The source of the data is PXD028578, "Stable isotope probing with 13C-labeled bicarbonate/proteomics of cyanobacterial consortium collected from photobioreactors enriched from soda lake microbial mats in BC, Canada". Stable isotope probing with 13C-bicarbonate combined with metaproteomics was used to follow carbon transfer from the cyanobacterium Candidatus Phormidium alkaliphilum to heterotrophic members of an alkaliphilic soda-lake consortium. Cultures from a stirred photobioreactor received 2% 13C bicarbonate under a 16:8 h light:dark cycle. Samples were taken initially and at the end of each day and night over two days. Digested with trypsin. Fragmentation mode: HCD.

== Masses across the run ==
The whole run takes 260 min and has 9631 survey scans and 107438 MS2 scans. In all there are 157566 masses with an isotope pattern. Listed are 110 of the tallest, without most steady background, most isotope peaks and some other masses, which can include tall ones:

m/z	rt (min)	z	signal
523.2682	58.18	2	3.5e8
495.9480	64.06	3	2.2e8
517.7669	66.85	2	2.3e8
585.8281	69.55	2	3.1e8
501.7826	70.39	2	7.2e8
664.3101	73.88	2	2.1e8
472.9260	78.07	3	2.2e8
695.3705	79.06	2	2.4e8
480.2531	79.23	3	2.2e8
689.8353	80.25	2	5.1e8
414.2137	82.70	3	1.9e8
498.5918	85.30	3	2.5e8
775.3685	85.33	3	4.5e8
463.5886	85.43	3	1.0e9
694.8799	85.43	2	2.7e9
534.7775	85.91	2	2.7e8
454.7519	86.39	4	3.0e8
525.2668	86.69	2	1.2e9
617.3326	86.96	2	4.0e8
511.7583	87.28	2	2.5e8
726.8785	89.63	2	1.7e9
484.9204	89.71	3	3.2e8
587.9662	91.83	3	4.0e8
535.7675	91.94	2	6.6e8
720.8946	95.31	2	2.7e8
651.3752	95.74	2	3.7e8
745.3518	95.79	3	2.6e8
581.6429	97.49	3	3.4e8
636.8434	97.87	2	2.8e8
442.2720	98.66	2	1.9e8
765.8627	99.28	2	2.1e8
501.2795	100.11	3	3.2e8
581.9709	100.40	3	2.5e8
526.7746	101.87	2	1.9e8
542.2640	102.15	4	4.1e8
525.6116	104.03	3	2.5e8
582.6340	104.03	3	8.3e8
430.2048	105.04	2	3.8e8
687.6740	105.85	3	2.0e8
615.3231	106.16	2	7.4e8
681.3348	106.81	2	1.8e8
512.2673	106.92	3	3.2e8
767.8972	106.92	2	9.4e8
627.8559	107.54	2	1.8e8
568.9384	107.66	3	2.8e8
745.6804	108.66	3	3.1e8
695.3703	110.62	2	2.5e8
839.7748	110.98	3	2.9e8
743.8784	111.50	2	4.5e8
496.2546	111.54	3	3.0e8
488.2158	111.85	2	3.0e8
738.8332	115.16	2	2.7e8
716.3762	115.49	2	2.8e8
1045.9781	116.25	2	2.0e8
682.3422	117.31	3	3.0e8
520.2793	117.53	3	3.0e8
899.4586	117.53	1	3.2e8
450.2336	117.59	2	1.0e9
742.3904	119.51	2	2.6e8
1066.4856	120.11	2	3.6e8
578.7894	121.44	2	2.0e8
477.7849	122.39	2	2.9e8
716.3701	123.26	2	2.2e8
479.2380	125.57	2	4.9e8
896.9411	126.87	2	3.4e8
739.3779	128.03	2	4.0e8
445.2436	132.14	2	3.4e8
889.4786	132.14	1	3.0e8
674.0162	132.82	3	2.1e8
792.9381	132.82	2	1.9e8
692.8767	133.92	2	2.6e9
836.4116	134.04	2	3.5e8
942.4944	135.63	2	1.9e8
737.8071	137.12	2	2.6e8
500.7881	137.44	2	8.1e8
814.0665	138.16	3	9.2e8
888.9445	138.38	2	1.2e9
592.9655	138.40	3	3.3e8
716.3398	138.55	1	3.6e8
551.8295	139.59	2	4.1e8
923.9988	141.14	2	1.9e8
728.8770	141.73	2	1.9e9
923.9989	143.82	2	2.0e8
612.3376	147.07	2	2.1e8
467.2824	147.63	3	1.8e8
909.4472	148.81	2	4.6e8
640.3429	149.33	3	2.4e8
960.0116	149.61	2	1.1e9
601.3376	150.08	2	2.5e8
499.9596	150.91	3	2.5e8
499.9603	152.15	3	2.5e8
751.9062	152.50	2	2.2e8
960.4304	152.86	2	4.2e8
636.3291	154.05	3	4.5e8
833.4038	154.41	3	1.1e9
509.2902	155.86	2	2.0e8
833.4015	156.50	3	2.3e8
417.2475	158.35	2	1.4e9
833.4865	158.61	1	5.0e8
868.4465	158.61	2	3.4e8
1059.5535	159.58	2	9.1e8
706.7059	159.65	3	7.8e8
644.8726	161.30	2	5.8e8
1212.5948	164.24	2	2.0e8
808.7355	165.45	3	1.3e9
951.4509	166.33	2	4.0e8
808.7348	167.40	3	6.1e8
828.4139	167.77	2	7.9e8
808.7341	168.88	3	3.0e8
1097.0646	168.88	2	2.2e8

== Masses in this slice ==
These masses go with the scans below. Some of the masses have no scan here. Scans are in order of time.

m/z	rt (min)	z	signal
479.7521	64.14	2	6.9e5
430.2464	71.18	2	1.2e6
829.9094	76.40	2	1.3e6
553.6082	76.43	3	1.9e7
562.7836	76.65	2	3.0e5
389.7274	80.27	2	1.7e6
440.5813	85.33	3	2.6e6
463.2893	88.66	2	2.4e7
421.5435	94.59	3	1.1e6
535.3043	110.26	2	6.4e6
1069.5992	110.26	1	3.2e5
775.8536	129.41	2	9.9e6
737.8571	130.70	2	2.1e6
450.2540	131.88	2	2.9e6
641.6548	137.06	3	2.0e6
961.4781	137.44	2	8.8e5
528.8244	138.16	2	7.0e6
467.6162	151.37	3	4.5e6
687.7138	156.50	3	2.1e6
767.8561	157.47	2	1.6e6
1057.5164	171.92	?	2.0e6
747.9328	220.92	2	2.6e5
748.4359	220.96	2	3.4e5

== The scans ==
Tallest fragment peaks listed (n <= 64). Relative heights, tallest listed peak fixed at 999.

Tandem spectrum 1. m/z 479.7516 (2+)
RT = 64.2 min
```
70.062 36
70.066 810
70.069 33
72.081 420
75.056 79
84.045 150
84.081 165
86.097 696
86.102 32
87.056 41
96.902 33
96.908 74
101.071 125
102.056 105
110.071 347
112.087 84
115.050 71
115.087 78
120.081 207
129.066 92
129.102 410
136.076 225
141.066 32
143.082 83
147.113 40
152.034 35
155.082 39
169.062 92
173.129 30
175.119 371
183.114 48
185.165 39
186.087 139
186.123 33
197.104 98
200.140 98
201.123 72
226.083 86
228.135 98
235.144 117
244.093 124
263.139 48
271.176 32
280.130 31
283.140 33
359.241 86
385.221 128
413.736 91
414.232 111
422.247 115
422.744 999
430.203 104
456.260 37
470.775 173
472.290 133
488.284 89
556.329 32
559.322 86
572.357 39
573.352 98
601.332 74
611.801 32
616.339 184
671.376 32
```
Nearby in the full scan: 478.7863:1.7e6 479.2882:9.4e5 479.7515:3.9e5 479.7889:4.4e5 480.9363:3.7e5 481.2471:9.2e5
Shortlist:
  ENVGAEIAR	85%
  anything else	15%
Peak assignments:
```
70.062 36 "none"
70.066 810 "none"
70.069 33 "none"
72.081 420 "immonium V"
75.056 79 "none"
84.045 150 "immonium E-H2O"
84.081 165 "none"
86.097 696 "immonium L/I"
86.102 32 "none"
87.056 41 "immonium N"
96.902 33 "none"
96.908 74 "none"
101.071 125 "none"
102.056 105 "a1"
110.071 347 "none"
112.087 84 "immonium R-NH3"
115.050 71 "none"
115.087 78 "none"
120.081 207 "none"
129.066 92 "none"
129.102 410 "none"
136.076 225 "none"
141.066 32 "none"
143.082 83 "none"
147.113 40 "none"
152.034 35 "none"
155.082 39 "none"
169.062 92 "none"
173.129 30 "none"
175.119 371 "y1"
183.114 48 "none"
185.165 39 "none"
186.087 139 "none"
186.123 33 "none"
197.104 98 "none"
200.140 98 "none"
201.123 72 "none"
226.083 86 "b2-H2O"
228.135 98 "internal VGA"
235.144 117 "none"
244.093 124 "b2"
263.139 48 "none"
271.176 32 "none"
280.130 31 "none"
283.140 33 "none"
359.241 86 "y3"
385.221 128 "none"
413.736 91 "none"
414.232 111 "none"
422.247 115 "none"
422.744 999 "none"
430.203 104 "none"
456.260 37 "none"
470.775 173 "none"
472.290 133 "none"
488.284 89 "y4"
556.329 32 "none"
559.322 86 "y5"
572.357 39 "none"
573.352 98 "none"
601.332 74 "none"
611.801 32 "none"
616.339 184 "y6"
671.376 32 "none"
```

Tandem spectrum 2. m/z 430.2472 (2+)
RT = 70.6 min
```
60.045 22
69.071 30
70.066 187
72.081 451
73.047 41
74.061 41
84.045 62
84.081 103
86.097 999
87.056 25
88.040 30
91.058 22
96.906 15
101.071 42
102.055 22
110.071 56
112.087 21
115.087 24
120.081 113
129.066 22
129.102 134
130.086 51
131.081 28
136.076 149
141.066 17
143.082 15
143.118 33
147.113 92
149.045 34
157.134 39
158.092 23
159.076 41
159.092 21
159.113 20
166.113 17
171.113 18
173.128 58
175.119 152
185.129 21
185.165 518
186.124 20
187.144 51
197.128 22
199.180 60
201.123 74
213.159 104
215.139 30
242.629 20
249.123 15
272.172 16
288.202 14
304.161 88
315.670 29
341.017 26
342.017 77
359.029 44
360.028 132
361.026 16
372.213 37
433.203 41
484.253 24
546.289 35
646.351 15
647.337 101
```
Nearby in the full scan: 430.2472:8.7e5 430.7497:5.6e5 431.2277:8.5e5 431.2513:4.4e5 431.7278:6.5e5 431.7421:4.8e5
Shortlist:
  VITLEER	98%
Peak assignments:
```
60.045 22 "none"
69.071 30 "none"
70.066 187 "none"
72.081 451 "immonium V"
73.047 41 "none"
74.061 41 "immonium T"
84.045 62 "immonium E-H2O"
84.081 103 "none"
86.097 999 "immonium L/I"
87.056 25 "none"
88.040 30 "none"
91.058 22 "none"
96.906 15 "none"
101.071 42 "none"
102.055 22 "immonium E"
110.071 56 "none"
112.087 21 "immonium R-NH3"
115.087 24 "none"
120.081 113 "none"
129.066 22 "none"
129.102 134 "none"
130.086 51 "none"
131.081 28 "none"
136.076 149 "none"
141.066 17 "none"
143.082 15 "none"
143.118 33 "none"
147.113 92 "none"
149.045 34 "none"
157.134 39 "none"
158.092 23 "y1-NH3"
159.076 41 "none"
159.092 21 "none"
159.113 20 "none"
166.113 17 "none"
171.113 18 "none"
173.128 58 "none"
175.119 152 "y1"
185.129 21 "none"
185.165 518 "a2"
186.124 20 "none"
187.144 51 "internal IT-CO"
197.128 22 "internal IT-H2O"
199.180 60 "none"
201.123 74 "none"
213.159 104 "b2"
215.139 30 "internal IT"
242.629 20 "none"
249.123 15 "none"
272.172 16 "none"
288.202 14 "none"
304.161 88 "y2"
315.670 29 "none"
341.017 26 "none"
342.017 77 "none"
359.029 44 "none"
360.028 132 "none"
361.026 16 "none"
372.213 37 "none"
433.203 41 "y3"
484.253 24 "none"
546.289 35 "y4"
646.351 15 "none"
647.337 101 "y5"
```

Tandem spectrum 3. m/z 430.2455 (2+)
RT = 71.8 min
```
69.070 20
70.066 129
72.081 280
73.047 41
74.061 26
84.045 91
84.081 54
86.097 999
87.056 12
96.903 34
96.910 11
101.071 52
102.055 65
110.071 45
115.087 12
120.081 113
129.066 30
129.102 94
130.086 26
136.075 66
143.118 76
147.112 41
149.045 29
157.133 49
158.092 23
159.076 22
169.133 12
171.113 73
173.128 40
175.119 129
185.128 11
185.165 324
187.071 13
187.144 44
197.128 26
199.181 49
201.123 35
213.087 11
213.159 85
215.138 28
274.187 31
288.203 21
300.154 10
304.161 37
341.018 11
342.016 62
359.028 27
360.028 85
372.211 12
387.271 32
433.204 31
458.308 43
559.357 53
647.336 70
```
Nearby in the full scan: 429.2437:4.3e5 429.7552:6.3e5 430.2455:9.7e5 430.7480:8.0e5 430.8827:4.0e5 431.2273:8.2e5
The same precursor as scan 2. Shared peaks include that scan's b2, y1, y2, y3 and y5.
Shortlist:
  VITLEER	85%
  anything else	15%
Peak assignments:
```
69.070 20 "none"
70.066 129 "none"
72.081 280 "immonium V"
73.047 41 "none"
74.061 26 "immonium T"
84.045 91 "immonium E-H2O"
84.081 54 "none"
86.097 999 "immonium L/I"
87.056 12 "none"
96.903 34 "none"
96.910 11 "none"
101.071 52 "none"
102.055 65 "immonium E"
110.071 45 "none"
115.087 12 "none"
120.081 113 "none"
129.066 30 "none"
129.102 94 "none"
130.086 26 "none"
136.075 66 "none"
143.118 76 "none"
147.112 41 "none"
149.045 29 "none"
157.133 49 "none"
158.092 23 "y1-NH3"
159.076 22 "none"
169.133 12 "none"
171.113 73 "none"
173.128 40 "none"
175.119 129 "y1"
185.128 11 "none"
185.165 324 "a2"
187.071 13 "none"
187.144 44 "internal IT-CO"
197.128 26 "internal IT-H2O"
199.181 49 "none"
201.123 35 "none"
213.087 11 "none"
213.159 85 "b2"
215.138 28 "internal IT"
274.187 31 "none"
288.203 21 "none"
300.154 10 "none"
304.161 37 "y2"
341.018 11 "none"
342.016 62 "none"
359.028 27 "none"
360.028 85 "none"
372.211 12 "none"
387.271 32 "none"
433.204 31 "y3"
458.308 43 "none"
559.357 53 "none"
647.336 70 "y5"
```
Probably co-isolated: LGETAIVR [z=2] - 171.113 b2, 274.187 y2, 300.154 b3, 387.271 y3, 458.308 y4, 559.357 y5

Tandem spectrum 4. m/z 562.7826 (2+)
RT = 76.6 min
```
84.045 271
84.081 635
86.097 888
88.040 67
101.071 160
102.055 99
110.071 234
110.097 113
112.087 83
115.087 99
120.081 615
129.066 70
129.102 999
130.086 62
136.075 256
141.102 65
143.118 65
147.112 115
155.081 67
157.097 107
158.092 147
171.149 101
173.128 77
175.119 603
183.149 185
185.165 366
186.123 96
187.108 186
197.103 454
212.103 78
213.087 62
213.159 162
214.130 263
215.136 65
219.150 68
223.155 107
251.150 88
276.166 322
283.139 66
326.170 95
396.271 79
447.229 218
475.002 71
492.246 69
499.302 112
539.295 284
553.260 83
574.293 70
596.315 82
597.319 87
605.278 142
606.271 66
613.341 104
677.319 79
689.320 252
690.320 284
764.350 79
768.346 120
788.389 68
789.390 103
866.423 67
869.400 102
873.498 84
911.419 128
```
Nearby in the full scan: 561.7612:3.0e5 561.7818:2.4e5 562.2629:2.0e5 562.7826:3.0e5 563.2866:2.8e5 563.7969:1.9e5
Shortlist:
  GVVTYVDSER	80%
  anything else	20%
Peak assignments:
```
84.045 271 "immonium E-H2O"
84.081 635 "none"
86.097 888 "none"
88.040 67 "immonium D"
101.071 160 "none"
102.055 99 "immonium E"
110.071 234 "none"
110.097 113 "none"
112.087 83 "immonium R-NH3"
115.087 99 "none"
120.081 615 "none"
129.066 70 "none"
129.102 999 "a2"
130.086 62 "none"
136.075 256 "immonium Y"
141.102 65 "none"
143.118 65 "none"
147.112 115 "none"
155.081 67 "none"
157.097 107 "b2"
158.092 147 "y1-NH3"
171.149 101 "none"
173.128 77 "none"
175.119 603 "y1"
183.149 185 "none"
185.165 366 "none"
186.123 96 "none"
187.108 186 "none"
197.103 454 "none"
212.103 78 "none"
213.087 62 "none"
213.159 162 "none"
214.130 263 "none"
215.136 65 "none"
219.150 68 "none"
223.155 107 "none"
251.150 88 "none"
276.166 322 "none"
283.139 66 "none"
326.170 95 "none"
396.271 79 "none"
447.229 218 "none"
475.002 71 "none"
492.246 69 "none"
499.302 112 "none"
539.295 284 "none"
553.260 83 "none"
574.293 70 "none"
596.315 82 "none"
597.319 87 "none"
605.278 142 "none"
606.271 66 "none"
613.341 104 "none"
677.319 79 "none"
689.320 252 "none"
690.320 284 "none"
764.350 79 "none"
768.346 120 "y6"
788.389 68 "none"
789.390 103 "none"
866.423 67 "none"
869.400 102 "y7"
873.498 84 "none"
911.419 128 "none"
```

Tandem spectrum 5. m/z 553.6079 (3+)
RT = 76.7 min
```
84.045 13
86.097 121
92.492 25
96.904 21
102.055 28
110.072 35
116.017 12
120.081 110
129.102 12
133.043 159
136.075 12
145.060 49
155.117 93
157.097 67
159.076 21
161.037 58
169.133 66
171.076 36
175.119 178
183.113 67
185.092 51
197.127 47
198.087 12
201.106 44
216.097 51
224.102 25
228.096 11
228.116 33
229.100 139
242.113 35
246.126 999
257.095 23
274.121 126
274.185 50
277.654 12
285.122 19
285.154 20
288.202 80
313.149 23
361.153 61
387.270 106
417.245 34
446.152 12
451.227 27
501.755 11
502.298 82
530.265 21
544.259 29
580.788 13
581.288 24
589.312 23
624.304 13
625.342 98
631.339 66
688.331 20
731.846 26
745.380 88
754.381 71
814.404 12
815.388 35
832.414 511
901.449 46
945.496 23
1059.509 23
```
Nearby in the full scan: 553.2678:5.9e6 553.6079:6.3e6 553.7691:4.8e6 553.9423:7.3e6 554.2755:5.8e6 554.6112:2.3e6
Shortlist:
  VPSGASTGTFEAHELR	99%
Peak assignments:
```
84.045 13 "immonium E-H2O"
86.097 121 "immonium L/I"
92.492 25 "none"
96.904 21 "none"
102.055 28 "immonium E"
110.072 35 "immonium H"
116.017 12 "none"
120.081 110 "immonium F"
129.102 12 "none"
133.043 159 "none"
136.075 12 "none"
145.060 49 "none"
155.117 93 "none"
157.097 67 "none"
159.076 21 "none"
161.037 58 "none"
169.133 66 "a2"
171.076 36 "none"
175.119 178 "y1"
183.113 67 "none"
185.092 51 "none"
197.127 47 "b2"
198.087 12 "internal SGA-H2O"
201.106 44 "none"
216.097 51 "internal SGA"
224.102 25 "internal PSG-H2O"
228.096 11 "none"
228.116 33 "none"
229.100 139 "none"
242.113 35 "internal PSG"
246.126 999 "none"
257.095 23 "none"
274.121 126 "none"
274.185 50 "none"
277.654 12 "y4(2+)"
285.122 19 "none"
285.154 20 "none"
288.202 80 "y2"
313.149 23 "internal PSGA"
361.153 61 "none"
387.270 106 "none"
417.245 34 "y3"
446.152 12 "none"
451.227 27 "y7(2+)"
501.755 11 "y8(2+)"
502.298 82 "none"
530.265 21 "y9(2+)"
544.259 29 "none"
580.788 13 "y10(2+)"
581.288 24 "none"
589.312 23 "none"
624.304 13 "y11(2+)"
625.342 98 "y5"
631.339 66 "none"
688.331 20 "y13(2+)"
731.846 26 "y14(2+)"
745.380 88 "none"
754.381 71 "y6"
814.404 12 "none"
815.388 35 "none"
832.414 511 "none"
901.449 46 "y7"
945.496 23 "none"
1059.509 23 "y9"
```

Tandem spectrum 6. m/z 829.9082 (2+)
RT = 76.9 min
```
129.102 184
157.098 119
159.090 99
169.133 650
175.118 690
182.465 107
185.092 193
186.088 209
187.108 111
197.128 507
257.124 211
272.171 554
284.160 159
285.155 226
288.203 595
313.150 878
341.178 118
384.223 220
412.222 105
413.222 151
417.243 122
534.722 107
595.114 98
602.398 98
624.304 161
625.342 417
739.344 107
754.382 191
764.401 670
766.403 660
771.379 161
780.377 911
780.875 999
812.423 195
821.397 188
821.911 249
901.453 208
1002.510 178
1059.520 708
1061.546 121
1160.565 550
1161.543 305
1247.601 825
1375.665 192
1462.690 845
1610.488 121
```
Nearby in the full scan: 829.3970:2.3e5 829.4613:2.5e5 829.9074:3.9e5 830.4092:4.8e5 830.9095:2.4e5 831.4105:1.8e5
The same neutral mass as scan 5, in a different charge state and at about the same time. The peaks in common include scan 5's y1, y2, y3, y5, y6, y7, y9 and y11(2+).
Shortlist:
  VPSGASTGTFEAHELR	99%
Peak assignments:
```
129.102 184 "none"
157.098 119 "internal PS-CO"
159.090 99 "none"
169.133 650 "a2"
175.118 690 "y1"
182.465 107 "none"
185.092 193 "internal PS"
186.088 209 "none"
187.108 111 "none"
197.128 507 "b2"
257.124 211 "none"
272.171 554 "none"
284.160 159 "b3"
285.155 226 "none"
288.203 595 "y2"
313.150 878 "internal PSGA"
341.178 118 "b4"
384.223 220 "a5"
412.222 105 "b5"
413.222 151 "none"
417.243 122 "y3"
534.722 107 "none"
595.114 98 "none"
602.398 98 "none"
624.304 161 "y11(2+)"
625.342 417 "y5"
739.344 107 "none"
754.382 191 "y6"
764.401 670 "none"
766.403 660 "none"
771.379 161 "y15-H2O(2+)"
780.377 911 "y15(2+)"
780.875 999 "y15(2+) isotope"
812.423 195 "none"
821.397 188 "prec-NH3(2+)"
821.911 249 "none"
901.453 208 "y7"
1002.510 178 "y8"
1059.520 708 "y9"
1061.546 121 "none"
1160.565 550 "y10"
1161.543 305 "none"
1247.601 825 "y11"
1375.665 192 "y13"
1462.690 845 "y14"
1610.488 121 "none"
```

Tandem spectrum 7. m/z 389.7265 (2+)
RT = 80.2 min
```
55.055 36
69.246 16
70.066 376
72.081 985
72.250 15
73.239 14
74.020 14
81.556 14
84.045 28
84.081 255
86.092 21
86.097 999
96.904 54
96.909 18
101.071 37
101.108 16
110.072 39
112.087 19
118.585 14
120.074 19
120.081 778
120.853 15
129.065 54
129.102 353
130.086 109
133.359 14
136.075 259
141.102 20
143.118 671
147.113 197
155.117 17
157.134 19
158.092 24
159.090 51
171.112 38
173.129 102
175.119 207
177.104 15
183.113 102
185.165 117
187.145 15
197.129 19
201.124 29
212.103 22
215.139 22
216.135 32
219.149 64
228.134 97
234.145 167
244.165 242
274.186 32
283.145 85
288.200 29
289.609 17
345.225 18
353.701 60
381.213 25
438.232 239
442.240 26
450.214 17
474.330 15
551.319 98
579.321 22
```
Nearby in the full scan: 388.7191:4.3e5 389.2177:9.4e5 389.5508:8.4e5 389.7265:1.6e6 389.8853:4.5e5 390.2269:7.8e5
Shortlist:
  AGVIGFSK	99%
Peak assignments:
```
55.055 36 "none"
69.246 16 "none"
70.066 376 "none"
72.081 985 "immonium V"
72.250 15 "none"
73.239 14 "none"
74.020 14 "none"
81.556 14 "none"
84.045 28 "none"
84.081 255 "immonium K-NH3"
86.092 21 "none"
86.097 999 "immonium L/I"
96.904 54 "none"
96.909 18 "none"
101.071 37 "a2"
101.108 16 "immonium K"
110.072 39 "none"
112.087 19 "none"
118.585 14 "none"
120.074 19 "none"
120.081 778 "immonium F"
120.853 15 "none"
129.065 54 "b2"
129.102 353 "y1-H2O"
130.086 109 "y1-NH3"
133.359 14 "none"
136.075 259 "none"
141.102 20 "none"
143.118 671 "internal IG-CO"
147.113 197 "y1"
155.117 17 "none"
157.134 19 "none"
158.092 24 "none"
159.090 51 "none"
171.112 38 "internal IG"
173.129 102 "none"
175.119 207 "none"
177.104 15 "none"
183.113 102 "none"
185.165 117 "none"
187.145 15 "none"
197.129 19 "none"
201.124 29 "none"
212.103 22 "none"
215.139 22 "none"
216.135 32 "y2-H2O"
219.149 64 "none"
228.134 97 "b3"
234.145 167 "y2"
244.165 242 "none"
274.186 32 "none"
283.145 85 "none"
288.200 29 "none"
289.609 17 "none"
345.225 18 "none"
353.701 60 "none"
381.213 25 "y3"
438.232 239 "y4"
442.240 26 "none"
450.214 17 "none"
474.330 15 "none"
551.319 98 "y5"
579.321 22 "none"
```

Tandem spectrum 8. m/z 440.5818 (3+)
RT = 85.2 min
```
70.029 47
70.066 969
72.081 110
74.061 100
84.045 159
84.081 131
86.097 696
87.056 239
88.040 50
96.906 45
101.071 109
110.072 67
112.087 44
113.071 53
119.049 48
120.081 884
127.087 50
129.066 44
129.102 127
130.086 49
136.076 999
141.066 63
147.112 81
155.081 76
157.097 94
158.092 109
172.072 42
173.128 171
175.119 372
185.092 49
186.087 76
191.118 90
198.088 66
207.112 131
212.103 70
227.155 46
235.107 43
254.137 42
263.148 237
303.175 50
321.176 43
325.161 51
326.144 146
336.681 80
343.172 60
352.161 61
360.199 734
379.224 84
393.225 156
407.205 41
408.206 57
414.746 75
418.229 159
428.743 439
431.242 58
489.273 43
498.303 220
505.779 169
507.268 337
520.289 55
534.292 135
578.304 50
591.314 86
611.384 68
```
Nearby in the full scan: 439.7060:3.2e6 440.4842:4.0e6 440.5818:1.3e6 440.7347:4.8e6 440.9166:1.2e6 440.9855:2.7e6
Shortlist:
  RIIDIYQPSSK	99%
Peak assignments:
```
70.029 47 "none"
70.066 969 "immonium P"
72.081 110 "none"
74.061 100 "y1(2+)"
84.045 159 "immonium Q-NH3"
84.081 131 "immonium K-NH3"
86.097 696 "immonium L/I"
87.056 239 "none"
88.040 50 "immonium D"
96.906 45 "none"
101.071 109 "immonium Q"
110.072 67 "none"
112.087 44 "immonium R-NH3"
113.071 53 "none"
119.049 48 "none"
120.081 884 "none"
127.087 50 "b2-NH3(2+)"
129.066 44 "none"
129.102 127 "y1-H2O"
130.086 49 "y1-NH3"
136.076 999 "immonium Y"
141.066 63 "none"
147.112 81 "y1"
155.081 76 "none"
157.097 94 "none"
158.092 109 "none"
172.072 42 "none"
173.128 171 "none"
175.119 372 "none"
185.092 49 "none"
186.087 76 "none"
191.118 90 "none"
198.088 66 "none"
207.112 131 "none"
212.103 70 "none"
227.155 46 "none"
235.107 43 "none"
254.137 42 "none"
263.148 237 "none"
303.175 50 "none"
321.176 43 "y3"
325.161 51 "none"
326.144 146 "none"
336.681 80 "none"
343.172 60 "none"
352.161 61 "none"
360.199 734 "none"
379.224 84 "none"
393.225 156 "none"
407.205 41 "none"
408.206 57 "none"
414.746 75 "none"
418.229 159 "y4"
428.743 439 "none"
431.242 58 "none"
489.273 43 "none"
498.303 220 "b4"
505.779 169 "none"
507.268 337 "none"
520.289 55 "none"
534.292 135 "none"
578.304 50 "b10-H2O(2+)"
591.314 86 "none"
611.384 68 "b5"
```

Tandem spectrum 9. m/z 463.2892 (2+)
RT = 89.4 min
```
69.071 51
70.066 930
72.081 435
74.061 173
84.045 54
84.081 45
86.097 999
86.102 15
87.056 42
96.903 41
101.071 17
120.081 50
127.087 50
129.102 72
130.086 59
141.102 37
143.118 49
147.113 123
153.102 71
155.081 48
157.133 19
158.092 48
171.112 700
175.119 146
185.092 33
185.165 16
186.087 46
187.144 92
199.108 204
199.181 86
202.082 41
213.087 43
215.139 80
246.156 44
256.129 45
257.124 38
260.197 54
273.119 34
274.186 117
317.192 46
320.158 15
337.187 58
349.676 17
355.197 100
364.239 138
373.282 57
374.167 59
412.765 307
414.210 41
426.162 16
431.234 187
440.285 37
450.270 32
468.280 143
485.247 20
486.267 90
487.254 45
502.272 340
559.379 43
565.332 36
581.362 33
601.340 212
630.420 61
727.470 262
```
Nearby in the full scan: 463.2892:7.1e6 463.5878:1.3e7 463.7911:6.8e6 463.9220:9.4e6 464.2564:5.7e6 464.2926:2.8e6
Shortlist:
  TPPASVLIK	99%
Peak assignments:
```
69.071 51 "none"
70.066 930 "immonium P"
72.081 435 "immonium V"
74.061 173 "a1"
84.045 54 "none"
84.081 45 "immonium K-NH3"
86.097 999 "immonium L/I"
86.102 15 "none"
87.056 42 "none"
96.903 41 "none"
101.071 17 "none"
120.081 50 "none"
127.087 50 "none"
129.102 72 "y1-H2O"
130.086 59 "y1-NH3"
141.102 37 "none"
143.118 49 "none"
147.113 123 "y1"
153.102 71 "none"
155.081 48 "none"
157.133 19 "none"
158.092 48 "none"
171.112 700 "a2"
175.119 146 "none"
185.092 33 "none"
185.165 16 "none"
186.087 46 "none"
187.144 92 "none"
199.108 204 "b2"
199.181 86 "none"
202.082 41 "none"
213.087 43 "none"
215.139 80 "none"
246.156 44 "none"
256.129 45 "internal PAS"
257.124 38 "none"
260.197 54 "y2"
273.119 34 "none"
274.186 117 "none"
317.192 46 "none"
320.158 15 "none"
337.187 58 "none"
349.676 17 "none"
355.197 100 "internal PASV"
364.239 138 "y7(2+)"
373.282 57 "y3"
374.167 59 "none"
412.765 307 "y8(2+)"
414.210 41 "none"
426.162 16 "none"
431.234 187 "none"
440.285 37 "none"
450.270 32 "none"
468.280 143 "internal PASVL"
485.247 20 "none"
486.267 90 "none"
487.254 45 "none"
502.272 340 "none"
559.379 43 "y5"
565.332 36 "internal PPASVL"
581.362 33 "internal PASVLI"
601.340 212 "none"
630.420 61 "y6"
727.470 262 "y7"
```
Probably co-isolated: ITSNASTIVANAAR [z=3] - 175.119 y1, 215.139 b2, 246.156 y2, 317.192 y3, 431.234 y4, 487.254 b5, 502.272 y5, 601.340 y6

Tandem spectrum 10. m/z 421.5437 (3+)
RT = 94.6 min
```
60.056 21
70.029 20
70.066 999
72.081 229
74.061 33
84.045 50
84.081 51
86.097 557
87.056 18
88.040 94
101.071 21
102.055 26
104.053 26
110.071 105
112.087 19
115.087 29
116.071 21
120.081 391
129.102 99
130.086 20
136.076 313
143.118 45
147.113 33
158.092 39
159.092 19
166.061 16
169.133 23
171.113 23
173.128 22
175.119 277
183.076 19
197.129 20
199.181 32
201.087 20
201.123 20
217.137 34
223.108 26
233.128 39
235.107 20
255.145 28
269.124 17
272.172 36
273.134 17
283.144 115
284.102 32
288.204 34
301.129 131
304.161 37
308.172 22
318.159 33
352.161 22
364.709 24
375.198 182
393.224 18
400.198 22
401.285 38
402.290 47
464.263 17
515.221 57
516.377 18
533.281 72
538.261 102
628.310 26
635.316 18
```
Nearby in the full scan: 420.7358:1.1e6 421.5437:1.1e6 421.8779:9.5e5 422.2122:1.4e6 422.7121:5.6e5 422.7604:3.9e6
Shortlist:
  YHVDLPYAER	99%
Peak assignments:
```
60.056 21 "none"
70.029 20 "none"
70.066 999 "immonium P"
72.081 229 "immonium V"
74.061 33 "none"
84.045 50 "immonium E-H2O"
84.081 51 "none"
86.097 557 "immonium L/I"
87.056 18 "none"
88.040 94 "immonium D"
101.071 21 "none"
102.055 26 "immonium E"
104.053 26 "none"
110.071 105 "immonium H"
112.087 19 "immonium R-NH3"
115.087 29 "none"
116.071 21 "none"
120.081 391 "none"
129.102 99 "none"
130.086 20 "none"
136.076 313 "immonium Y"
143.118 45 "none"
147.113 33 "none"
158.092 39 "y1-NH3"
159.092 19 "none"
166.061 16 "none"
169.133 23 "none"
171.113 23 "none"
173.128 22 "none"
175.119 277 "y1"
183.076 19 "internal AE-H2O"
197.129 20 "none"
199.181 32 "none"
201.087 20 "internal AE"
201.123 20 "none"
217.137 34 "none"
223.108 26 "none"
233.128 39 "none"
235.107 20 "internal YA"
255.145 28 "none"
269.124 17 "none"
272.172 36 "none"
273.134 17 "a2"
283.144 115 "none"
284.102 32 "none"
288.204 34 "none"
301.129 131 "b2"
304.161 37 "y2"
308.172 22 "none"
318.159 33 "y5(2+)"
352.161 22 "internal HVD"
364.709 24 "none"
375.198 182 "y3"
393.224 18 "none"
400.198 22 "b3"
401.285 38 "none"
402.290 47 "none"
464.263 17 "none"
515.221 57 "b4"
516.377 18 "none"
533.281 72 "none"
538.261 102 "y4"
628.310 26 "b5"
635.316 18 "y5"
```

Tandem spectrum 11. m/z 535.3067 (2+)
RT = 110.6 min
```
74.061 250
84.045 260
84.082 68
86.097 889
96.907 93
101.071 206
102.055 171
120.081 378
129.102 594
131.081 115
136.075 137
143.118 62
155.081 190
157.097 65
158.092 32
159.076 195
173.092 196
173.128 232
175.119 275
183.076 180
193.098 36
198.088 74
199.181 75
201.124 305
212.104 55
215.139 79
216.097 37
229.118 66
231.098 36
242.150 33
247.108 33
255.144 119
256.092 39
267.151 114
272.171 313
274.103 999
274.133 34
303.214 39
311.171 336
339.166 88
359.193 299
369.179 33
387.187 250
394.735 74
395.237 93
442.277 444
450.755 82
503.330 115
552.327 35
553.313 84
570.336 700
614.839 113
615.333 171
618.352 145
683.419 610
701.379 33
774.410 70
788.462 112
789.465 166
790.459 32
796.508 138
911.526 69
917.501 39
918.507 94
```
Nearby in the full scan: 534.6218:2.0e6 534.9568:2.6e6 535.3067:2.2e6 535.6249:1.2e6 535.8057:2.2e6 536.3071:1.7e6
Shortlist:
  TGDIIQGLPR	90%
Peak assignments:
```
74.061 250 "a1"
84.045 260 "immonium Q-NH3"
84.082 68 "none"
86.097 889 "immonium L/I"
96.907 93 "none"
101.071 206 "immonium Q"
102.055 171 "none"
120.081 378 "none"
129.102 594 "none"
131.081 115 "a2"
136.075 137 "none"
143.118 62 "none"
155.081 190 "none"
157.097 65 "none"
158.092 32 "y1-NH3"
159.076 195 "b2"
173.092 196 "none"
173.128 232 "none"
175.119 275 "y1"
183.076 180 "none"
193.098 36 "none"
198.088 74 "none"
199.181 75 "none"
201.124 305 "internal DI-CO"
212.104 55 "none"
215.139 79 "none"
216.097 37 "none"
229.118 66 "internal DI"
231.098 36 "none"
242.150 33 "internal IQ"
247.108 33 "none"
255.144 119 "y2-NH3"
256.092 39 "b3-H2O"
267.151 114 "none"
272.171 313 "y2"
274.103 999 "b3"
274.133 34 "none"
303.214 39 "none"
311.171 336 "none"
339.166 88 "none"
359.193 299 "a4"
369.179 33 "b4-H2O"
387.187 250 "b4"
394.735 74 "none"
395.237 93 "none"
442.277 444 "y4"
450.755 82 "none"
503.330 115 "none"
552.327 35 "none"
553.313 84 "y5-NH3"
570.336 700 "y5"
614.839 113 "none"
615.333 171 "none"
618.352 145 "none"
683.419 610 "y6"
701.379 33 "none"
774.410 70 "none"
788.462 112 "none"
789.465 166 "none"
790.459 32 "none"
796.508 138 "y7"
911.526 69 "y8"
917.501 39 "none"
918.507 94 "none"
```
Probably co-isolated: EAGVQSLEGLDSLKR [z=3] - 303.214 y2, 503.330 y4, 618.352 y5, 788.462 y7, 917.501 y8

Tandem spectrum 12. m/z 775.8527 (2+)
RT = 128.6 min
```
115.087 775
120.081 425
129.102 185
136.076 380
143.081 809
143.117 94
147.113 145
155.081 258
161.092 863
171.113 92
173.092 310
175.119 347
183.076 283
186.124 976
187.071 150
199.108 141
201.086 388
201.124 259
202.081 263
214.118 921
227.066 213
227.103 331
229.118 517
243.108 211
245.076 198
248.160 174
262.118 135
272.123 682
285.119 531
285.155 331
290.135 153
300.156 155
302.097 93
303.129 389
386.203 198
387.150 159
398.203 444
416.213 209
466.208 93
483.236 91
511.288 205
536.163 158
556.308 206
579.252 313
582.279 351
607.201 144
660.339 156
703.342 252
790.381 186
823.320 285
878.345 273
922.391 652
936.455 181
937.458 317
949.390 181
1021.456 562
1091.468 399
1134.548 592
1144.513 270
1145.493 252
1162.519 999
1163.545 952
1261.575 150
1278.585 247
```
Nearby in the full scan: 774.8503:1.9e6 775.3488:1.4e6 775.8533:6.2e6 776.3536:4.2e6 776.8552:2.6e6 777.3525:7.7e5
Shortlist:
  NVATGLM[+15.9949]SADDAVEAA	99%
Peak assignments:
```
115.087 775 "none"
120.081 425 "none"
129.102 185 "none"
136.076 380 "none"
143.081 809 "y2-H2O"
143.117 94 "none"
147.113 145 "none"
155.081 258 "none"
161.092 863 "y2"
171.113 92 "none"
173.092 310 "none"
175.119 347 "none"
183.076 283 "none"
186.124 976 "a2"
187.071 150 "none"
199.108 141 "none"
201.086 388 "none"
201.124 259 "none"
202.081 263 "none"
214.118 921 "b2"
227.066 213 "none"
227.103 331 "none"
229.118 517 "none"
243.108 211 "none"
245.076 198 "none"
248.160 174 "none"
262.118 135 "none"
272.123 682 "y3-H2O"
285.119 531 "none"
285.155 331 "b3"
290.135 153 "y3"
300.156 155 "internal AVE"
302.097 93 "internal ADD"
303.129 389 "none"
386.203 198 "b4"
387.150 159 "none"
398.203 444 "none"
416.213 209 "none"
466.208 93 "none"
483.236 91 "none"
511.288 205 "none"
536.163 158 "none"
556.308 206 "b6"
579.252 313 "none"
582.279 351 "none"
607.201 144 "none"
660.339 156 "none"
703.342 252 "b7"
790.381 186 "b8"
823.320 285 "none"
878.345 273 "none"
922.391 652 "none"
936.455 181 "none"
937.458 317 "none"
949.390 181 "none"
1021.456 562 "none"
1091.468 399 "b11"
1134.548 592 "none"
1144.513 270 "none"
1145.493 252 "none"
1162.519 999 "none"
1163.545 952 "none"
1261.575 150 "b13"
1278.585 247 "none"
```

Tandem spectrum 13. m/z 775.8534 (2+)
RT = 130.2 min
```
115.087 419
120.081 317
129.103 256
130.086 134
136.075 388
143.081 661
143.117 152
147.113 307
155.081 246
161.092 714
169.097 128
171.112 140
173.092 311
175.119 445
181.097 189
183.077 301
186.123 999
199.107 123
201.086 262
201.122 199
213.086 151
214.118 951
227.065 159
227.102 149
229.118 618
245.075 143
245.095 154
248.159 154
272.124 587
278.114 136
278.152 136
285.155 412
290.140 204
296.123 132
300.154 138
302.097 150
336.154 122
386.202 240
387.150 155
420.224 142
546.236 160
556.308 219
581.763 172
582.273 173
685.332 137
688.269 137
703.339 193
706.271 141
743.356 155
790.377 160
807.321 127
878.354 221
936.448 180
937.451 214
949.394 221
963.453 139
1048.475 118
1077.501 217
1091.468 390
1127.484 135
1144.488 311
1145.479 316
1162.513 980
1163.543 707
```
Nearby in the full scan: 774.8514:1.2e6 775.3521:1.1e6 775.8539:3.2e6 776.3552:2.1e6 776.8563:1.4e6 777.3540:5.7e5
The same precursor as scan 12, but 2 min later. Recurring here: that scan's b2, b3, b4, b6, b7, b8, b11 and y2.
Shortlist:
  NVATGLM[+15.9949]SADDAVEAA	99%
Peak assignments:
```
115.087 419 "none"
120.081 317 "none"
129.103 256 "none"
130.086 134 "none"
136.075 388 "none"
143.081 661 "y2-H2O"
143.117 152 "none"
147.113 307 "none"
155.081 246 "none"
161.092 714 "y2"
169.097 128 "none"
171.112 140 "none"
173.092 311 "none"
175.119 445 "none"
181.097 189 "none"
183.077 301 "none"
186.123 999 "a2"
199.107 123 "none"
201.086 262 "none"
201.122 199 "none"
213.086 151 "none"
214.118 951 "b2"
227.065 159 "none"
227.102 149 "none"
229.118 618 "none"
245.075 143 "none"
245.095 154 "none"
248.159 154 "none"
272.124 587 "y3-H2O"
278.114 136 "none"
278.152 136 "none"
285.155 412 "b3"
290.140 204 "none"
296.123 132 "none"
300.154 138 "internal AVE"
302.097 150 "internal ADD"
336.154 122 "none"
386.202 240 "b4"
387.150 155 "none"
420.224 142 "none"
546.236 160 "none"
556.308 219 "b6"
581.763 172 "none"
582.273 173 "none"
685.332 137 "b7-H2O"
688.269 137 "none"
703.339 193 "b7"
706.271 141 "none"
743.356 155 "none"
790.377 160 "b8"
807.321 127 "none"
878.354 221 "none"
936.448 180 "none"
937.451 214 "none"
949.394 221 "none"
963.453 139 "none"
1048.475 118 "none"
1077.501 217 "none"
1091.468 390 "b11"
1127.484 135 "none"
1144.488 311 "b12-H2O"
1145.479 316 "b12-NH3"
1162.513 980 "none"
1163.543 707 "none"
```

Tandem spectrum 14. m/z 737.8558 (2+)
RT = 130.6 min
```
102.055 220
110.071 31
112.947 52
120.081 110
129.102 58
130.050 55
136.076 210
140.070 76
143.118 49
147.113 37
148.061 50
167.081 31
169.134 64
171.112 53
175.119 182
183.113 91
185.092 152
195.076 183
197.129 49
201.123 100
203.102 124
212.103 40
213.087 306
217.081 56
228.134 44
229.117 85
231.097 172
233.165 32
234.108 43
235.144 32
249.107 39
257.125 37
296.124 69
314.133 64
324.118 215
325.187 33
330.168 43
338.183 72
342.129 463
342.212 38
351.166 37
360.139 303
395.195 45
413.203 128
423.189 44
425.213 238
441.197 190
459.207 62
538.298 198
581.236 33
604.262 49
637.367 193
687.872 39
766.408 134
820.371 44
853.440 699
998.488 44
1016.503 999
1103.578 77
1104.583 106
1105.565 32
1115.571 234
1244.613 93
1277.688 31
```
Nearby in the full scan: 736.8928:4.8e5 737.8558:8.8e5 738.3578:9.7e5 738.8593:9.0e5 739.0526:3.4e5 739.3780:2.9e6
Shortlist:
  ETEVYSEVLSYR	99%
Peak assignments:
```
102.055 220 "a1"
110.071 31 "none"
112.947 52 "none"
120.081 110 "none"
129.102 58 "none"
130.050 55 "none"
136.076 210 "immonium Y"
140.070 76 "none"
143.118 49 "none"
147.113 37 "none"
148.061 50 "none"
167.081 31 "none"
169.134 64 "none"
171.112 53 "none"
175.119 182 "y1"
183.113 91 "internal LS-H2O"
185.092 152 "none"
195.076 183 "none"
197.129 49 "none"
201.123 100 "internal LS"
203.102 124 "a2"
212.103 40 "none"
213.087 306 "b2-H2O"
217.081 56 "internal SE"
228.134 44 "none"
229.117 85 "internal EV"
231.097 172 "b2"
233.165 32 "none"
234.108 43 "none"
235.144 32 "none"
249.107 39 "none"
257.125 37 "none"
296.124 69 "none"
314.133 64 "none"
324.118 215 "none"
325.187 33 "none"
330.168 43 "internal TEV"
338.183 72 "y2"
342.129 463 "b3-H2O"
342.212 38 "none"
351.166 37 "none"
360.139 303 "b3"
395.195 45 "none"
413.203 128 "none"
423.189 44 "none"
425.213 238 "y3"
441.197 190 "b4-H2O"
459.207 62 "b4"
538.298 198 "y4"
581.236 33 "none"
604.262 49 "b5-H2O"
637.367 193 "y5"
687.872 39 "none"
766.408 134 "y6"
820.371 44 "none"
853.440 699 "y7"
998.488 44 "y8-H2O"
1016.503 999 "y8"
1103.578 77 "none"
1104.583 106 "none"
1105.565 32 "none"
1115.571 234 "y9"
1244.613 93 "y10"
1277.688 31 "none"
```

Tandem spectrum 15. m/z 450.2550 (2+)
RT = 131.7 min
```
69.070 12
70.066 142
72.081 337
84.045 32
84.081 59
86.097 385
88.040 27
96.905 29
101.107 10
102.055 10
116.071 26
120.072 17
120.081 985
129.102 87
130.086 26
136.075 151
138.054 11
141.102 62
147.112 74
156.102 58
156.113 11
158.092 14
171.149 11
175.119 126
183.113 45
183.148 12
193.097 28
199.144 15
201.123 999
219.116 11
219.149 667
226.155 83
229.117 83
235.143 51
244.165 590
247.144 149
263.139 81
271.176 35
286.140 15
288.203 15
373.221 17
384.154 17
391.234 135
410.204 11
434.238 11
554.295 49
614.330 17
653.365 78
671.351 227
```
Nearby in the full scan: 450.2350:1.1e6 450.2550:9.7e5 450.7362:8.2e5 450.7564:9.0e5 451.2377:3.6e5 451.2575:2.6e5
Shortlist:
  FVVYFPK	99%
Peak assignments:
```
69.070 12 "none"
70.066 142 "immonium P"
72.081 337 "immonium V"
84.045 32 "none"
84.081 59 "immonium K-NH3"
86.097 385 "none"
88.040 27 "none"
96.905 29 "none"
101.107 10 "immonium K"
102.055 10 "none"
116.071 26 "none"
120.072 17 "none"
120.081 985 "immonium F"
129.102 87 "y1-H2O"
130.086 26 "y1-NH3"
136.075 151 "immonium Y"
138.054 11 "none"
141.102 62 "none"
147.112 74 "y1"
156.102 58 "none"
156.113 11 "none"
158.092 14 "none"
171.149 11 "internal VV-CO"
175.119 126 "none"
183.113 45 "none"
183.148 12 "none"
193.097 28 "none"
199.144 15 "internal VV"
201.123 999 "none"
219.116 11 "none"
219.149 667 "a2"
226.155 83 "y2-H2O"
229.117 83 "none"
235.143 51 "internal VY-CO"
244.165 590 "y2"
247.144 149 "b2"
263.139 81 "internal VY"
271.176 35 "none"
286.140 15 "none"
288.203 15 "none"
373.221 17 "y3-H2O"
384.154 17 "none"
391.234 135 "y3"
410.204 11 "internal VYF"
434.238 11 "none"
554.295 49 "y4"
614.330 17 "none"
653.365 78 "y5"
671.351 227 "none"
```

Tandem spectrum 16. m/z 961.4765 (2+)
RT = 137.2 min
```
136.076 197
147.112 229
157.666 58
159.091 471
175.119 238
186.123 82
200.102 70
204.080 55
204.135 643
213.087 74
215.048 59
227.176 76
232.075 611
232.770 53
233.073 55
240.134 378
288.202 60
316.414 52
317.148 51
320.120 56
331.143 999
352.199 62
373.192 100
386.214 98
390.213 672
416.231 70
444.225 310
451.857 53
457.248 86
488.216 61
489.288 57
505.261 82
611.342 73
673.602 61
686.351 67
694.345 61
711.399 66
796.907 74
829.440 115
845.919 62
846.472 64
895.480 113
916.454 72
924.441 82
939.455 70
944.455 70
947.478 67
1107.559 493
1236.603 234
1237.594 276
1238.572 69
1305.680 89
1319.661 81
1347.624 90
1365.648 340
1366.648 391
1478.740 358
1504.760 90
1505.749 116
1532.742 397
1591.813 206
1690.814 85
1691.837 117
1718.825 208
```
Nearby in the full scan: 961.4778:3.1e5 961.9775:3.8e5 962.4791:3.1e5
Shortlist:
  AC[+57.0215]VLLEEPDRYSVWGK	99%
Peak assignments:
```
136.076 197 "immonium Y"
147.112 229 "y1"
157.666 58 "none"
159.091 471 "immonium W"
175.119 238 "none"
186.123 82 "y2-H2O"
200.102 70 "none"
204.080 55 "a2"
204.135 643 "y2"
213.087 74 "internal PD"
215.048 59 "none"
227.176 76 "internal LL"
232.075 611 "b2"
232.770 53 "none"
233.073 55 "none"
240.134 378 "none"
288.202 60 "none"
316.414 52 "none"
317.148 51 "none"
320.120 56 "none"
331.143 999 "b3"
352.199 62 "none"
373.192 100 "y3-NH3"
386.214 98 "none"
390.213 672 "y3"
416.231 70 "a4"
444.225 310 "b4"
451.857 53 "none"
457.248 86 "none"
488.216 61 "none"
489.288 57 "y4"
505.261 82 "none"
611.342 73 "none"
673.602 61 "none"
686.351 67 "b6"
694.345 61 "none"
711.399 66 "none"
796.907 74 "none"
829.440 115 "none"
845.919 62 "none"
846.472 64 "none"
895.480 113 "y7"
916.454 72 "none"
924.441 82 "none"
939.455 70 "none"
944.455 70 "none"
947.478 67 "none"
1107.559 493 "y9"
1236.603 234 "y10"
1237.594 276 "none"
1238.572 69 "none"
1305.680 89 "none"
1319.661 81 "none"
1347.624 90 "y11-H2O"
1365.648 340 "y11"
1366.648 391 "y11 isotope"
1478.740 358 "y12"
1504.760 90 "none"
1505.749 116 "none"
1532.742 397 "b13"
1591.813 206 "y13"
1690.814 85 "none"
1691.837 117 "none"
1718.825 208 "b14"
```

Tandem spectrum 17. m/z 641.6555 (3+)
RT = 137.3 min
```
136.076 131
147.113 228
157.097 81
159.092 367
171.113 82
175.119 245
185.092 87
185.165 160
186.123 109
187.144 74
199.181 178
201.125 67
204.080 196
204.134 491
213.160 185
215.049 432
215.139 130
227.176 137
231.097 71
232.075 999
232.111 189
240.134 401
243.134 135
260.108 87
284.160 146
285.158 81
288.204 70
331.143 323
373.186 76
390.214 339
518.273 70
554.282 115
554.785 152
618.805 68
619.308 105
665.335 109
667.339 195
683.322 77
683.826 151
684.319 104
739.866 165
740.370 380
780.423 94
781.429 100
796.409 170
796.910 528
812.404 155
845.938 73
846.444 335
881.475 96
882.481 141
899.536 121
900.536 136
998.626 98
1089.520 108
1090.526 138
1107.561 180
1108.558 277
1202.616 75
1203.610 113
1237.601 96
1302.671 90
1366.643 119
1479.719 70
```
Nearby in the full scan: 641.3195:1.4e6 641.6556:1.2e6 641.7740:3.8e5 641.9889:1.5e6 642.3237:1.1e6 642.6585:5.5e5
Shortlist:
  AC[+57.0215]VLLEEPDRYSVWGK at M+1	99%
Peak assignments:
```
136.076 131 "immonium Y"
147.113 228 "y1"
157.097 81 "none"
159.092 367 "immonium W"
171.113 82 "none"
175.119 245 "none"
185.092 87 "none"
185.165 160 "none"
186.123 109 "y2-H2O"
187.144 74 "none"
199.181 178 "none"
201.125 67 "none"
204.080 196 "a2"
204.134 491 "y2"
213.160 185 "none"
215.049 432 "none"
215.139 130 "none"
227.176 137 "none"
231.097 71 "none"
232.075 999 "b2"
232.111 189 "none"
240.134 401 "none"
243.134 135 "none"
260.108 87 "none"
284.160 146 "none"
285.158 81 "none"
288.204 70 "none"
331.143 323 "b3"
373.186 76 "y3-NH3"
390.214 339 "y3"
518.273 70 "none"
554.282 115 "y9(2+)"
554.785 152 "y9(2+) isotope"
618.805 68 "y10(2+)"
619.308 105 "y10(2+) isotope"
665.335 109 "none"
667.339 195 "none"
683.322 77 "y11(2+)"
683.826 151 "y11(2+) isotope"
684.319 104 "none"
739.866 165 "y12(2+)"
740.370 380 "y12(2+) isotope"
780.423 94 "none"
781.429 100 "none"
796.409 170 "y13(2+)"
796.910 528 "y13(2+) isotope"
812.404 155 "none"
845.938 73 "y14(2+)"
846.444 335 "y14(2+) isotope"
881.475 96 "none"
882.481 141 "none"
899.536 121 "none"
900.536 136 "none"
998.626 98 "none"
1089.520 108 "none"
1090.526 138 "y9-NH3"
1107.561 180 "y9"
1108.558 277 "y9 isotope"
1202.616 75 "none"
1203.610 113 "none"
1237.601 96 "none"
1302.671 90 "none"
1366.643 119 "none"
1479.719 70 "none"
```

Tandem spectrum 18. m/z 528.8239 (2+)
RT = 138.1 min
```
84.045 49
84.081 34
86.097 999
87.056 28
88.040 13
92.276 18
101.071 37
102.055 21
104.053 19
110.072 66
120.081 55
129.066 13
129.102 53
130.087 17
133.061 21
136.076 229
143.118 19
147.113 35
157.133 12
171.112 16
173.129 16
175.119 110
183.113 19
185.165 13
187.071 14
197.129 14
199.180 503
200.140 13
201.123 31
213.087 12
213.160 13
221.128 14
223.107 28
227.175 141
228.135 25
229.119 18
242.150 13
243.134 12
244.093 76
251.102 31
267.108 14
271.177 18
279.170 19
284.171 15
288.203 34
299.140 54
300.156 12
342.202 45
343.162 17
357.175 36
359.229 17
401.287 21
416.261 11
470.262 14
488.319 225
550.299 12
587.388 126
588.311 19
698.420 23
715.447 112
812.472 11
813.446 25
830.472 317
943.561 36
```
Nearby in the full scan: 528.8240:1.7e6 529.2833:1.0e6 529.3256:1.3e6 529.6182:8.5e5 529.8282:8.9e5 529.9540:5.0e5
Shortlist:
  LLDQVSILR	99%
Peak assignments:
```
84.045 49 "immonium Q-NH3"
84.081 34 "none"
86.097 999 "immonium L/I"
87.056 28 "none"
88.040 13 "immonium D"
92.276 18 "none"
101.071 37 "immonium Q"
102.055 21 "none"
104.053 19 "none"
110.072 66 "none"
120.081 55 "none"
129.066 13 "none"
129.102 53 "none"
130.087 17 "none"
133.061 21 "none"
136.076 229 "none"
143.118 19 "none"
147.113 35 "none"
157.133 12 "none"
171.112 16 "none"
173.129 16 "internal SI-CO"
175.119 110 "y1"
183.113 19 "internal SI-H2O"
185.165 13 "none"
187.071 14 "none"
197.129 14 "none"
199.180 503 "a2"
200.140 13 "internal QV-CO"
201.123 31 "internal SI"
213.087 12 "none"
213.160 13 "none"
221.128 14 "none"
223.107 28 "none"
227.175 141 "b2"
228.135 25 "internal QV"
229.119 18 "internal LD"
242.150 13 "none"
243.134 12 "none"
244.093 76 "internal DQ"
251.102 31 "none"
267.108 14 "none"
271.177 18 "y2-NH3"
279.170 19 "none"
284.171 15 "none"
288.203 34 "y2"
299.140 54 "none"
300.156 12 "none"
342.202 45 "b3"
343.162 17 "internal DQV"
357.175 36 "internal LDQ"
359.229 17 "none"
401.287 21 "y3"
416.261 11 "none"
470.262 14 "b4"
488.319 225 "y4"
550.299 12 "none"
587.388 126 "y5"
588.311 19 "none"
698.420 23 "y6-NH3"
715.447 112 "y6"
812.472 11 "none"
813.446 25 "y7-NH3"
830.472 317 "y7"
943.561 36 "y8"
```

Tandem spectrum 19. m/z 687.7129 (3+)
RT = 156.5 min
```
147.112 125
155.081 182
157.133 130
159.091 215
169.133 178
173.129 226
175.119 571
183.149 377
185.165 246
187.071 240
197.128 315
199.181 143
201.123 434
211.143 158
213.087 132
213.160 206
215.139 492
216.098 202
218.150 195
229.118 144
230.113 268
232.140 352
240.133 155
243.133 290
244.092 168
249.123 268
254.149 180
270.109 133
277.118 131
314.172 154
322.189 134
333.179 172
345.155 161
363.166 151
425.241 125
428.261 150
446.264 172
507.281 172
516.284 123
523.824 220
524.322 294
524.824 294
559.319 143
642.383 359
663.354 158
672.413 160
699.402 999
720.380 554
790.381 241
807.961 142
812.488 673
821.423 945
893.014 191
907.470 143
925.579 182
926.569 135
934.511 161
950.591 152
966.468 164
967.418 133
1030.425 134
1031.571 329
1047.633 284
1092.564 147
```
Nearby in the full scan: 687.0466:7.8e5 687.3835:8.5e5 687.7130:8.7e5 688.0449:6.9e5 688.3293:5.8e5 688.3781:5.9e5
Shortlist:
  EKTNTGYITQIIGPVIDAK	99%
Peak assignments:
```
147.112 125 "y1"
155.081 182 "none"
157.133 130 "none"
159.091 215 "none"
169.133 178 "none"
173.129 226 "none"
175.119 571 "none"
183.149 377 "none"
185.165 246 "none"
187.071 240 "none"
197.128 315 "none"
199.181 143 "none"
201.123 434 "y2-NH3"
211.143 158 "none"
213.087 132 "none"
213.160 206 "none"
215.139 492 "none"
216.098 202 "none"
218.150 195 "y2"
229.118 144 "none"
230.113 268 "none"
232.140 352 "none"
240.133 155 "b2-H2O"
243.133 290 "none"
244.092 168 "none"
249.123 268 "none"
254.149 180 "internal GPV"
270.109 133 "none"
277.118 131 "none"
314.172 154 "none"
322.189 134 "none"
333.179 172 "y3"
345.155 161 "none"
363.166 151 "none"
425.241 125 "internal PVID"
428.261 150 "none"
446.264 172 "y4"
507.281 172 "none"
516.284 123 "none"
523.824 220 "none"
524.322 294 "none"
524.824 294 "none"
559.319 143 "none"
642.383 359 "y6"
663.354 158 "none"
672.413 160 "none"
699.402 999 "y7"
720.380 554 "none"
790.381 241 "none"
807.961 142 "none"
812.488 673 "y8"
821.423 945 "none"
893.014 191 "none"
907.470 143 "none"
925.579 182 "y9"
926.569 135 "none"
934.511 161 "none"
950.591 152 "none"
966.468 164 "none"
967.418 133 "none"
1030.425 134 "none"
1031.571 329 "none"
1047.633 284 "none"
1092.564 147 "none"
```

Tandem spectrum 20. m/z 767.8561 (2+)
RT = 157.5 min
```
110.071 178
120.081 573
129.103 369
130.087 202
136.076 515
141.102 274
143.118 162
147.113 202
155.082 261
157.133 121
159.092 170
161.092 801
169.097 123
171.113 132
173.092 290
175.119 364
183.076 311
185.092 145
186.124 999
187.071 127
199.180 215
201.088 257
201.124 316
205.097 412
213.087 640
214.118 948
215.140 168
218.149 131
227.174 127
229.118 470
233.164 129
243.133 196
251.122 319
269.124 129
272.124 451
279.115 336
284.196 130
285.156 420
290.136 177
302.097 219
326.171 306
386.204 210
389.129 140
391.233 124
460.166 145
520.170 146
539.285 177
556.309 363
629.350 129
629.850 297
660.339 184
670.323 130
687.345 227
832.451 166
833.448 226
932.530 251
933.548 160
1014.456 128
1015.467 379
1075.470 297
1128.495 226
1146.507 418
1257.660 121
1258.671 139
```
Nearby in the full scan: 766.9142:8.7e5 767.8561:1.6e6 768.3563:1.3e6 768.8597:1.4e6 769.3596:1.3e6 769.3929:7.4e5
Compared with scan 12, this peptide measures about 15.99 Da lighter. Recurring here: scan 12's b2, b3, b4, b6, y2 and y3. Shifted by that mass: that scan's b7 to 687.345, b11 to 1075.470.
Shortlist:
  NVATGLMSADDAVEAA	99%
Peak assignments:
```
110.071 178 "none"
120.081 573 "none"
129.103 369 "none"
130.087 202 "none"
136.076 515 "none"
141.102 274 "none"
143.118 162 "none"
147.113 202 "none"
155.082 261 "none"
157.133 121 "none"
159.092 170 "none"
161.092 801 "y2"
169.097 123 "none"
171.113 132 "none"
173.092 290 "none"
175.119 364 "none"
183.076 311 "none"
185.092 145 "none"
186.124 999 "a2"
187.071 127 "none"
199.180 215 "none"
201.088 257 "none"
201.124 316 "none"
205.097 412 "none"
213.087 640 "none"
214.118 948 "b2"
215.140 168 "none"
218.149 131 "none"
227.174 127 "none"
229.118 470 "none"
233.164 129 "none"
243.133 196 "none"
251.122 319 "none"
269.124 129 "none"
272.124 451 "y3-H2O"
279.115 336 "none"
284.196 130 "none"
285.156 420 "b3"
290.136 177 "y3"
302.097 219 "internal ADD"
326.171 306 "none"
386.204 210 "b4"
389.129 140 "internal SADD"
391.233 124 "none"
460.166 145 "none"
520.170 146 "none"
539.285 177 "b6-NH3"
556.309 363 "b6"
629.350 129 "none"
629.850 297 "none"
660.339 184 "none"
670.323 130 "b7-NH3"
687.345 227 "b7"
832.451 166 "none"
833.448 226 "none"
932.530 251 "none"
933.548 160 "none"
1014.456 128 "none"
1015.467 379 "none"
1075.470 297 "b11"
1128.495 226 "b12-H2O"
1146.507 418 "b12"
1257.660 121 "none"
1258.671 139 "none"
```

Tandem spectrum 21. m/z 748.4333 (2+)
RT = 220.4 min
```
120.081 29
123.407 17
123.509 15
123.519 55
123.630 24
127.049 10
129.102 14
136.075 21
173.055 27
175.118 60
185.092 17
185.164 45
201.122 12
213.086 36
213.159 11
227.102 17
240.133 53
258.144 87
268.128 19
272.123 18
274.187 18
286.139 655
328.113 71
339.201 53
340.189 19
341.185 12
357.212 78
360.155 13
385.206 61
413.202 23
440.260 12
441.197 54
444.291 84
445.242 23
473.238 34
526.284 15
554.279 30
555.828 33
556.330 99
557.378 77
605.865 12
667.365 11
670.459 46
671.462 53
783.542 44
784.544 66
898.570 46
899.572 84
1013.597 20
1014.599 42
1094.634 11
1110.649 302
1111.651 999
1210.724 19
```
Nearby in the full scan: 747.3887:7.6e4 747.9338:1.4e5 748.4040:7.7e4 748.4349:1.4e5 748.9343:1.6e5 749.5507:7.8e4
Shortlist:
  GDLVPDDLILGLVR at M+1	99%
Peak assignments:
```
120.081 29 "none"
123.407 17 "none"
123.509 15 "none"
123.519 55 "none"
123.630 24 "none"
127.049 10 "none"
129.102 14 "none"
136.075 21 "none"
173.055 27 "b2"
175.118 60 "y1"
185.092 17 "internal PD-CO"
185.164 45 "internal LV-CO"
201.122 12 "none"
213.086 36 "internal PD"
213.159 11 "internal LV"
227.102 17 "none"
240.133 53 "none"
258.144 87 "a3"
268.128 19 "b3-H2O"
272.123 18 "none"
274.187 18 "y2"
286.139 655 "b3"
328.113 71 "internal PDD"
339.201 53 "none"
340.189 19 "none"
341.185 12 "none"
357.212 78 "a4"
360.155 13 "none"
385.206 61 "b4"
413.202 23 "none"
440.260 12 "none"
441.197 54 "internal PDDL"
444.291 84 "y4"
445.242 23 "none"
473.238 34 "none"
526.284 15 "none"
554.279 30 "internal PDDLI"
555.828 33 "y10(2+)"
556.330 99 "y10(2+) isotope"
557.378 77 "y5"
605.865 12 "none"
667.365 11 "internal PDDLIL"
670.459 46 "y6"
671.462 53 "y6 isotope"
783.542 44 "y7"
784.544 66 "y7 isotope"
898.570 46 "y8"
899.572 84 "y8 isotope"
1013.597 20 "y9"
1014.599 42 "y9 isotope"
1094.634 11 "none"
1110.649 302 "y10"
1111.651 999 "y10 isotope"
1210.724 19 "none"
```

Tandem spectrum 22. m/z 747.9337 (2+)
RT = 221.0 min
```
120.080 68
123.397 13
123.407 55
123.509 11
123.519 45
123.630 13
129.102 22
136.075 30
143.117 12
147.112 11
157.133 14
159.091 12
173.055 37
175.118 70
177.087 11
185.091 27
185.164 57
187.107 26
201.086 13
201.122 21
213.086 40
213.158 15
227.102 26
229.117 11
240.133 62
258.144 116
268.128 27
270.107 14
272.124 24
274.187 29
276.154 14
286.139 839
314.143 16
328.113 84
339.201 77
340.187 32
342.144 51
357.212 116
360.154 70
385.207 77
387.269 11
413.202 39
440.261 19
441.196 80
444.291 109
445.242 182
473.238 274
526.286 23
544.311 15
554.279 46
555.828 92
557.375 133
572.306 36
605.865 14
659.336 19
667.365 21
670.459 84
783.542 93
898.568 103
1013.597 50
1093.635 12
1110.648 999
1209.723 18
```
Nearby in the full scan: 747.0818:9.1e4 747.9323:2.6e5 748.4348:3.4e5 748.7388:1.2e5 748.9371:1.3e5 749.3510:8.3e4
Shortlist:
  GDLVPDDLILGLVR	99%
Peak assignments:
```
120.080 68 "none"
123.397 13 "none"
123.407 55 "none"
123.509 11 "none"
123.519 45 "none"
123.630 13 "none"
129.102 22 "none"
136.075 30 "none"
143.117 12 "none"
147.112 11 "none"
157.133 14 "none"
159.091 12 "none"
173.055 37 "b2"
175.118 70 "y1"
177.087 11 "none"
185.091 27 "internal PD-CO"
185.164 57 "internal LV-CO"
187.107 26 "none"
201.086 13 "none"
201.122 21 "internal DL-CO"
213.086 40 "internal PD"
213.158 15 "internal LV"
227.102 26 "none"
229.117 11 "internal DL"
240.133 62 "none"
258.144 116 "a3"
268.128 27 "b3-H2O"
270.107 14 "none"
272.124 24 "none"
274.187 29 "y2"
276.154 14 "none"
286.139 839 "b3"
314.143 16 "none"
328.113 84 "internal PDD"
339.201 77 "none"
340.187 32 "none"
342.144 51 "none"
357.212 116 "a4"
360.154 70 "none"
385.207 77 "b4"
387.269 11 "y3"
413.202 39 "none"
440.261 19 "none"
441.196 80 "internal PDDL"
444.291 109 "y4"
445.242 182 "none"
473.238 274 "none"
526.286 23 "none"
544.311 15 "none"
554.279 46 "internal PDDLI"
555.828 92 "y10(2+)"
557.375 133 "y5"
572.306 36 "none"
605.865 14 "none"
659.336 19 "none"
667.365 21 "internal PDDLIL"
670.459 84 "y6"
783.542 93 "y7"
898.568 103 "y8"
1013.597 50 "y9"
1093.635 12 "none"
1110.648 999 "y10"
1209.723 18 "y11"
```

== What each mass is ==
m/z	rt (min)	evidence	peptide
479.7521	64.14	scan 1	ENVGAEIAR
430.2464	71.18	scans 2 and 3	VITLEER
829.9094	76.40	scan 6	VPSGASTGTFEAHELR
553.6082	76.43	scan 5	VPSGASTGTFEAHELR
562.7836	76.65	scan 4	GVVTYVDSER (uncertain)
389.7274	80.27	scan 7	AGVIGFSK
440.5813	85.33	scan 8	RIIDIYQPSSK
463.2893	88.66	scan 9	TPPASVLIK
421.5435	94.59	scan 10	YHVDLPYAER
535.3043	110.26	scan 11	TGDIIQGLPR
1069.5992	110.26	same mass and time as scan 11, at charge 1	TGDIIQGLPR
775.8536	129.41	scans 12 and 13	NVATGLM[+15.9949]SADDAVEAA
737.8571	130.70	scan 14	ETEVYSEVLSYR
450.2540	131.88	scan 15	FVVYFPK
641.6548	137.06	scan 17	AC[+57.0215]VLLEEPDRYSVWGK at M+1
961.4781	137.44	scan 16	AC[+57.0215]VLLEEPDRYSVWGK
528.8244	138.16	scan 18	LLDQVSILR
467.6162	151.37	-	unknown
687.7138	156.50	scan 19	EKTNTGYITQIIGPVIDAK
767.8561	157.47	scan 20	NVATGLMSADDAVEAA
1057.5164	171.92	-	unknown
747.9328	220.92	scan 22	GDLVPDDLILGLVR
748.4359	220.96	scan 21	GDLVPDDLILGLVR at M+1